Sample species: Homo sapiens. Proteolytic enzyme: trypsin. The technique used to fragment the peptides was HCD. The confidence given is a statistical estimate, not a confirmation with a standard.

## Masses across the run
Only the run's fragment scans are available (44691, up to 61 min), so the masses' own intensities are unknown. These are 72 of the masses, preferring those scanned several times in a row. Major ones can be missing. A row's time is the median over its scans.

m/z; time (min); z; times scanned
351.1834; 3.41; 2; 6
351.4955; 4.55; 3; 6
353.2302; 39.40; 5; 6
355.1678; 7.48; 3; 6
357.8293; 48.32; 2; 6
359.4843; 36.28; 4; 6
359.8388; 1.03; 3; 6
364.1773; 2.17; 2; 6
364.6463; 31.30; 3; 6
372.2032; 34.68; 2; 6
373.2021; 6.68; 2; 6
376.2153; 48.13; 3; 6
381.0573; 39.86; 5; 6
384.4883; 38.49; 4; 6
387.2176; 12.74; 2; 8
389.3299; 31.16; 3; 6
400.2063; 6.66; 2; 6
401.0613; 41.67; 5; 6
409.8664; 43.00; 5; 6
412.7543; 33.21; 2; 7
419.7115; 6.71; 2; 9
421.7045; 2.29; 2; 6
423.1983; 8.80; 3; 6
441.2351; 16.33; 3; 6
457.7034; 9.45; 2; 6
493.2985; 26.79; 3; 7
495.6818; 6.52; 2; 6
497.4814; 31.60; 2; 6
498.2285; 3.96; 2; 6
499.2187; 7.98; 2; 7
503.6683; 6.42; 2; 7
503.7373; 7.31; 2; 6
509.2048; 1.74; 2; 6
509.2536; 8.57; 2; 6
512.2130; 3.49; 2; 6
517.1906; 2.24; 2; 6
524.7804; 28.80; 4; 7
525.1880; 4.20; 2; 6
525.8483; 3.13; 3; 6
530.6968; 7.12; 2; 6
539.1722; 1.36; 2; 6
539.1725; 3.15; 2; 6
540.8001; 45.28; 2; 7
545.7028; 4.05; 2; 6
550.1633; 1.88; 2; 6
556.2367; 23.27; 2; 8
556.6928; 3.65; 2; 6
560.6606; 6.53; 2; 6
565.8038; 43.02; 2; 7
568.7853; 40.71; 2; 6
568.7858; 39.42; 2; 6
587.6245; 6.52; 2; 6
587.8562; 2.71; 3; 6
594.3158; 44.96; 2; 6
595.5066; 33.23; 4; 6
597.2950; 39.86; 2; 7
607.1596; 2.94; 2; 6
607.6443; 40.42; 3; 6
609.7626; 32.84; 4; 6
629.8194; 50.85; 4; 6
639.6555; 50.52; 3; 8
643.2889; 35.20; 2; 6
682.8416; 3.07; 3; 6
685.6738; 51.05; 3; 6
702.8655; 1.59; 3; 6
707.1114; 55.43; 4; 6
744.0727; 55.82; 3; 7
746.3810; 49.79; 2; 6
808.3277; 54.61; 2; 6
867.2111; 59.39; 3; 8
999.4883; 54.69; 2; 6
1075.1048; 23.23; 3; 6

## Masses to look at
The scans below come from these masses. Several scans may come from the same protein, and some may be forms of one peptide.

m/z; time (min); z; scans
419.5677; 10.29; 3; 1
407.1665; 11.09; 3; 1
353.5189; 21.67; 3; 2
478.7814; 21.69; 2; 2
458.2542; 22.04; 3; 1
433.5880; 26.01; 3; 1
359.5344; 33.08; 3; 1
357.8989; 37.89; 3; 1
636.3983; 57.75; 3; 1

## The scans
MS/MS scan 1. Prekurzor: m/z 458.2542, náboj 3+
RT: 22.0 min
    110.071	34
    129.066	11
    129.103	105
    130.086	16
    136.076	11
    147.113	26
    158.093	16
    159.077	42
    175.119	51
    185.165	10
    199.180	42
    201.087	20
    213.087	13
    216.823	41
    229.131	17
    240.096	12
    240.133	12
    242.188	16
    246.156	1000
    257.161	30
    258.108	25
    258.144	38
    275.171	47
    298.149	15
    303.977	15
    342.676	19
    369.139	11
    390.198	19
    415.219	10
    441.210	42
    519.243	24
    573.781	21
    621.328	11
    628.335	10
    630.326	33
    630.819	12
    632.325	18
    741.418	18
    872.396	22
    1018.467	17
ID: LLKEQEIEDQK
Estimated confidence: good
Protein: Serine palmitoyltransferase 1 (SPTLC1, O15269)
Peak identities:
- y1-H2O, 129.103
- y1-NH3, 130.086
- y1, 147.113
- a2, 199.180
- y2-H2O, 257.161
- y2-NH3, 258.144
- y2, 275.171
- y3, 390.198
- y4, 519.243
- y9^2+, 573.781
- y10-H2O^2+, 621.328
- y10^2+, 630.326
- y5, 632.325
- b6, 741.418
- y7-NH3, 872.396
- y8, 1018.467

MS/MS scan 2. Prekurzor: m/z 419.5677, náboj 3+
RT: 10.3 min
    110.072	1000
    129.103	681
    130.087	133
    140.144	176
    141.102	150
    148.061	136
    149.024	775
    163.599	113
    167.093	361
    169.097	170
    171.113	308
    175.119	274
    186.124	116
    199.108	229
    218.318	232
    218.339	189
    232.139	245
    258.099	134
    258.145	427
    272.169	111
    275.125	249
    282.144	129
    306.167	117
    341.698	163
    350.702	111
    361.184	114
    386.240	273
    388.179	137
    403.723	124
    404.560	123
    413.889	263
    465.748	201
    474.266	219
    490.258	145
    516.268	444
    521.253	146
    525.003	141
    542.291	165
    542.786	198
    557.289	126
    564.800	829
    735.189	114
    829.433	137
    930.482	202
ID: KPTTEEK[Carbamidomethyl]KPAA
Estimated confidence: tentative
Alternatives: KPTTEE[Carbamidomethyl]KKPAA [speculative]
Protein: Large ribosomal subunit protein uL4 (RPL4, P36578), if the peptide is right
Peak identities, taking the likeliest candidate:
- y3, 258.145
- y6-H2O^2+, 341.698
- y6^2+, 350.702
- y4, 386.240
- p-NH3^3+, 413.889
- y8^2+, 465.748
- y9^2+, 516.268
- b5, 557.289
- y10^2+, 564.800
- y7, 829.433
- y8, 930.482

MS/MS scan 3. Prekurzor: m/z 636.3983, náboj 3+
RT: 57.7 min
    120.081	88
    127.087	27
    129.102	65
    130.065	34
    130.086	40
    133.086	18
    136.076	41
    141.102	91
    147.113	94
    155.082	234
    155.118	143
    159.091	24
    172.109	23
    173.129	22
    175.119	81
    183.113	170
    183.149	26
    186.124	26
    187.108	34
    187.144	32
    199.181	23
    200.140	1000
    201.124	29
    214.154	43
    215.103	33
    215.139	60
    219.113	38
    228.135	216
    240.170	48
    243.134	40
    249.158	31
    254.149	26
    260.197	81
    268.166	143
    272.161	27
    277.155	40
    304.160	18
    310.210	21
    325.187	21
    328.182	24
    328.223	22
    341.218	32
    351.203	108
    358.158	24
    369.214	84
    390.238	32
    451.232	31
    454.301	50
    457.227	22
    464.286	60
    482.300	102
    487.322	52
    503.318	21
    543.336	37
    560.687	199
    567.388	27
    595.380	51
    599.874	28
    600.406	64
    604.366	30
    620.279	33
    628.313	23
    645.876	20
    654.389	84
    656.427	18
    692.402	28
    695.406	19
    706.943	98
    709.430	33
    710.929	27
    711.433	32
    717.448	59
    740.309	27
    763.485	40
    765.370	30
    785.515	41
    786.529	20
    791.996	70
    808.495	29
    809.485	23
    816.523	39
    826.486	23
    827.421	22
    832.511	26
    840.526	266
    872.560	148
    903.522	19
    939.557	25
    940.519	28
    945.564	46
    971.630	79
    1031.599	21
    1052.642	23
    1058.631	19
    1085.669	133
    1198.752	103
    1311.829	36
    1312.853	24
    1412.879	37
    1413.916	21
ID: NIPGITLLNVSK[Carbamidomethyl]LNILK
Estimated confidence: good
Protein: Large ribosomal subunit protein uL4 (RPL4, P36578)
Peak identities:
- internal-PG-CO, 127.087
- y1-H2O, 129.102
- y1-NH3, 130.086
- y1, 147.113
- internal-PG, 155.082
- internal-VS, 187.108
- y3^2+, 187.144
- a2, 200.140
- internal-IT, 215.139
- b2, 228.135
- internal-GIT-H2O, 254.149
- y2, 260.197
- internal-IPG, 268.166
- internal-GIT, 272.161
- internal-ITL-H2O, 310.210
- b3, 325.187
- internal-ITL, 328.223
- internal-LLN, 341.218
- internal-PGIT, 369.214
- internal-LNIL, 454.301
- internal-PGITL, 482.300
- y4, 487.322
- y9^2+, 543.336
- y15^3+, 560.687
- internal-PGITLL, 595.380
- y10^2+, 599.874
- y5, 600.406
- b12-NH3^2+, 645.876
- b12^2+, 654.389
- y11^2+, 656.427
- b7-NH3, 692.402
- y12^2+, 706.943
- b7, 709.430
- b13^2+, 710.929
- b13^2+ isotope, 711.433
- y13^2+, 763.485
- y6, 785.515
- y14^2+, 791.996
- y15^2+, 840.526
- y7, 872.560
- y8, 971.630
- y9, 1085.669
- y10, 1198.752
- y11, 1311.829
- y12, 1412.879

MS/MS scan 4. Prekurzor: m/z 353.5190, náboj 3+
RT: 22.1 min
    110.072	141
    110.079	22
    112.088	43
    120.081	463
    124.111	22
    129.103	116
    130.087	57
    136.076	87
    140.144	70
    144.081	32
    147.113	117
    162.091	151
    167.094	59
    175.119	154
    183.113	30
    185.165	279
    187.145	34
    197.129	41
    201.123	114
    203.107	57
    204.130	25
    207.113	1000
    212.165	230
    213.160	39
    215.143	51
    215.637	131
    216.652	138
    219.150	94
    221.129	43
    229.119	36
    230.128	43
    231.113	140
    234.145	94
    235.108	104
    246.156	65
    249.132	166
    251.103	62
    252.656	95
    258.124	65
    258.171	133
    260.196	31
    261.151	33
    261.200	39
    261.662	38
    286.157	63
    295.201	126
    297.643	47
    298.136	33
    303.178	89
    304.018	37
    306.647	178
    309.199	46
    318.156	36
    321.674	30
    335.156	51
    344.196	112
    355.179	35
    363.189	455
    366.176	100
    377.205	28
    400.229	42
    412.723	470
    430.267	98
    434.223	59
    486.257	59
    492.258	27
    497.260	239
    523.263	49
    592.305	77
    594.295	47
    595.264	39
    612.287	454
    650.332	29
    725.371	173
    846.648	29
ID: SFVIDH[Carbamidomethyl]QR
Estimated confidence: good
Protein: Serine palmitoyltransferase 1 (SPTLC1, O15269)
Peak identities:
- Imm-H, 110.072
- Imm-R-NH3, 112.088
- Imm-F, 120.081
- y1, 175.119
- internal-VI-CO, 185.165
- internal-ID-CO, 201.123
- a2, 207.113
- internal-VI, 213.160
- internal-ID, 229.119
- b2, 235.108
- y3^2+, 249.132
- y4-H2O^2+, 297.643
- y4-NH3^2+, 298.136
- y2, 303.178
- y4^2+, 306.647
- y5^2+, 363.189
- y6^2+, 412.723
- y7^2+, 486.257
- y3, 497.260
- y4-NH3, 595.264
- y4, 612.287
- y5, 725.371

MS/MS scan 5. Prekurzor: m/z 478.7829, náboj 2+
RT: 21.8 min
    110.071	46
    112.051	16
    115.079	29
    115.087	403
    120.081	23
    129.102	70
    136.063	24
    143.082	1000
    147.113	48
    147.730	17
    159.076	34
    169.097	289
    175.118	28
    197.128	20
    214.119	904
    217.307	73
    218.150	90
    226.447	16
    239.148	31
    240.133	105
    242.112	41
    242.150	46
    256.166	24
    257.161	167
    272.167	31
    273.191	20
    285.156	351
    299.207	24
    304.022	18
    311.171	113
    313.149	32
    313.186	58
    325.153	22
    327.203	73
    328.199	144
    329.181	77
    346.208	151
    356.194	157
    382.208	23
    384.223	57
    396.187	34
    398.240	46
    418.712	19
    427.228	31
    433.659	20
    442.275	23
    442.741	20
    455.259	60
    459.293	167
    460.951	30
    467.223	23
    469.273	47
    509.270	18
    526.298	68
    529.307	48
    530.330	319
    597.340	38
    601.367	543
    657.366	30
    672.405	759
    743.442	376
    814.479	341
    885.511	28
ID: AAAAAAALQAK
Estimated confidence: firm
Protein: Large ribosomal subunit protein uL4 (RPL4, P36578)
Peak identities:
- a2, 115.087
- y1-H2O, 129.102
- b2, 143.082
- y1, 147.113
- b3, 214.119
- y2, 218.150
- internal-LQ, 242.150
- internal-AAL, 256.166
- a4, 257.161
- b4, 285.156
- internal-ALQ, 313.186
- internal-AAAL, 327.203
- y3-H2O, 328.199
- y3-NH3, 329.181
- y3, 346.208
- b5, 356.194
- internal-AALQ, 384.223
- b6, 427.228
- y4, 459.293
- y5, 530.330
- y6, 601.367
- y7, 672.405
- y8, 743.442
- y9, 814.479
- y10, 885.511

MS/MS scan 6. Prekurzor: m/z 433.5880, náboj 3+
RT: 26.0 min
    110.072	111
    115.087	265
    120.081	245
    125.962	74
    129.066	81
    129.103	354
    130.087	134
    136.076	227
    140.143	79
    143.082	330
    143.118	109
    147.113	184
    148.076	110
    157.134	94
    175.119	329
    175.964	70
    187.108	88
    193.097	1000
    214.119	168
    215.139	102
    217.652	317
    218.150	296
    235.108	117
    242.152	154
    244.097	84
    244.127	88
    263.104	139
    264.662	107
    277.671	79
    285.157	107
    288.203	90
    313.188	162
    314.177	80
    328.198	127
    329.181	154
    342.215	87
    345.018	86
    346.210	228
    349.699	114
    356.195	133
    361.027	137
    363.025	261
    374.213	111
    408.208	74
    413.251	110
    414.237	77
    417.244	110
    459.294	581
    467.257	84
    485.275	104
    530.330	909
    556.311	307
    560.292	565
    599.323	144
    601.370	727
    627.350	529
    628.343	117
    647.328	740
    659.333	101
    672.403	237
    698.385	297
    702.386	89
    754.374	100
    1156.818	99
Against scan 5, the neutral mass is about 342.19 Da heavier. Recurring here: that scan's y1, y2, y3, y4, y5, y6 and y7. Shifted by that mass: scan 5's b2 to 485.275 (b5 here), b3 to 556.311 (b6 here), b4 to 627.350 (b7 here), b5 to 698.385 (b8 here).
ID: VDKAAAAAAALQAK
Estimated confidence: firm
Protein: Large ribosomal subunit protein uL4 (RPL4, P36578)
Peak identities:
- y1-H2O, 129.103
- y1-NH3, 130.087
- y1, 147.113
- a2, 187.108
- internal-AAA, 214.119
- y2, 218.150
- internal-AAAA, 285.157
- internal-ALQ, 313.188
- b7^2+, 314.177
- y7-NH3^2+, 328.198
- y3-NH3, 329.181
- internal-KAAA, 342.215
- y3, 346.210
- b8^2+, 349.699
- b4, 414.237
- y4, 459.294
- b5-H2O, 467.257
- b5, 485.275
- y5, 530.330
- b6, 556.311
- y6, 601.370
- b7, 627.350
- y7, 672.403
- b8, 698.385

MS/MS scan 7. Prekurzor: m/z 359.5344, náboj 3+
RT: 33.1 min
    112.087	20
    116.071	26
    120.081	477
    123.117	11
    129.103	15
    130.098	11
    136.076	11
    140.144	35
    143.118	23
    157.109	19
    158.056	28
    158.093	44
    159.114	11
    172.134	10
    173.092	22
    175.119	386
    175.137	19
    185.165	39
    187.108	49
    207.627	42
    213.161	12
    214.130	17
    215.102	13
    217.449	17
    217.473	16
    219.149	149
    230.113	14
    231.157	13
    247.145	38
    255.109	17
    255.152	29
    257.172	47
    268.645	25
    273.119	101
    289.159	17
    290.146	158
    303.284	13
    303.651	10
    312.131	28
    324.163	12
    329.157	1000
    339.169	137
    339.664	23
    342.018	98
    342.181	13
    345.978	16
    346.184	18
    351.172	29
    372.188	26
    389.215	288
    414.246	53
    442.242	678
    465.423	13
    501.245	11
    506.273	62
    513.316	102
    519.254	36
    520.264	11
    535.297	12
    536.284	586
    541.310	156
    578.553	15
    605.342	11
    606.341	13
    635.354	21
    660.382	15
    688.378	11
ID: RGDIVFVDR
Estimated confidence: firm
Protein: Serine palmitoyltransferase 1 (SPTLC1, O15269)
Peak identities:
- Imm-R-NH3, 112.087
- Imm-F, 120.081
- y1-H2O, 157.109
- y1-NH3, 158.093
- y1, 175.119
- internal-IV-CO, 185.165
- internal-VD-CO, 187.108
- internal-IV, 213.161
- b2, 214.130
- internal-VD, 215.102
- internal-VF-CO, 219.149
- internal-VF, 247.145
- y4^2+, 268.645
- y2-NH3, 273.119
- y2, 290.146
- b3-NH3, 312.131
- b3, 329.157
- y3-NH3, 372.188
- y3, 389.215
- a4, 414.246
- b4, 442.242
- a5, 513.316
- y4-NH3, 519.254
- y4, 536.284
- b5, 541.310
- y5, 635.354
- a6, 660.382
- b6, 688.378

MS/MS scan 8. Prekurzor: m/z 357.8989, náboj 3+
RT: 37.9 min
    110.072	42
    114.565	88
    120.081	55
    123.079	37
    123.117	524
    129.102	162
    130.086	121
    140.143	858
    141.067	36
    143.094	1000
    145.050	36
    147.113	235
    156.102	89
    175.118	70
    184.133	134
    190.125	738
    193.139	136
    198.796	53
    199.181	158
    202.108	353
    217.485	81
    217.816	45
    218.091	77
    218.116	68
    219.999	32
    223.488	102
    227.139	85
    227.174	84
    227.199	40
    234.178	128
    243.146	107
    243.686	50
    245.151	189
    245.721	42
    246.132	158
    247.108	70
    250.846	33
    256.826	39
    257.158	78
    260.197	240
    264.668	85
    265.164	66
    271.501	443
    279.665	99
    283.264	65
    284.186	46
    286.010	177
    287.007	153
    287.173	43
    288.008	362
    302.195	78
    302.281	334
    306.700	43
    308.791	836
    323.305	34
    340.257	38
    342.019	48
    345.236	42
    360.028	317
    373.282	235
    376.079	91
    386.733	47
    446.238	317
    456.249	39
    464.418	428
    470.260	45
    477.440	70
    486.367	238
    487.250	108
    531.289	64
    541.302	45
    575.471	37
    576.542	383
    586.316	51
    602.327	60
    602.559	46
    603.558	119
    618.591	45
ID: TK[Carbamidomethyl]EAVLLLK
Estimated confidence: speculative
Protein: Large ribosomal subunit protein uL4 (RPL4, P36578), if the peptide is right
Peak identities:
- y1-H2O, 129.102
- y1-NH3, 130.086
- y1, 147.113
- y4^2+, 243.686
- y2, 260.197
- b2, 287.173
- y3, 373.282
- y4, 486.367
- b4, 487.250
- b5, 586.316

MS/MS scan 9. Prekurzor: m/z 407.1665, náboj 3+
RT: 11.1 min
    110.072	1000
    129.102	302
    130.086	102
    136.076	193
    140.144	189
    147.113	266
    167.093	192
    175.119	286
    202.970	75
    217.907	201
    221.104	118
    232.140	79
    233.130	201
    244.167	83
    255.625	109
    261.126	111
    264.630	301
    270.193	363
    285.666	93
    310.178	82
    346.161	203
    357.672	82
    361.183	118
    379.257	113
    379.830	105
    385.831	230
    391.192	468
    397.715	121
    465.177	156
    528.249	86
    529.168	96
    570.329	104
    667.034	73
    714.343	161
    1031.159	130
ID: HM[Oxidation]EDYHTDR
Estimated confidence: good
Protein: Rho guanine nucleotide exchange factor 7 (ARHGEF7, Q14155)
Peak identities:
- Imm-H, 110.072
- Imm-Y, 136.076
- y1, 175.119
- b2-CH4SO, 221.104
- y4-H2O^2+, 255.625
- y4^2+, 264.630
- y5^2+, 346.161
- p-CH4SO^3+, 385.831
- y3, 391.192
- y4, 528.249
- b4, 529.168

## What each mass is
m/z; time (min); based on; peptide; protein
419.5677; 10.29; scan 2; KPTTEEK[Carbamidomethyl]KPAA (only a guess); RPL4, if the peptide is right
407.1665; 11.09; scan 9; HM[Oxidation]EDYHTDR; ARHGEF7
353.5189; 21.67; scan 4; SFVIDH[Carbamidomethyl]QR; SPTLC1
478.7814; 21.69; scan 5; AAAAAAALQAK; RPL4
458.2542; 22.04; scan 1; LLKEQEIEDQK; SPTLC1
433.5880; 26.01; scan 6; VDKAAAAAAALQAK; RPL4
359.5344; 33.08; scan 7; RGDIVFVDR; SPTLC1
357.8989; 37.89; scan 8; TK[Carbamidomethyl]EAVLLLK (only a guess); RPL4, if the peptide is right
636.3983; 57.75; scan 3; NIPGITLLNVSK[Carbamidomethyl]LNILK; RPL4

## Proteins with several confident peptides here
- Scans 1, 4 and 7: 3 peptides of Serine palmitoyltransferase 1 (SPTLC1, O15269). These scans cover residues 181-189, 220-230 and 322-329 of its 473 residues.
- Scans 3, 5 and 6: 3 peptides of Large ribosomal subunit protein uL4 (RPL4, P36578). These scans cover residues 223-239 and 351-364 of its 427 residues. Scans 2 and 8 may belong here too.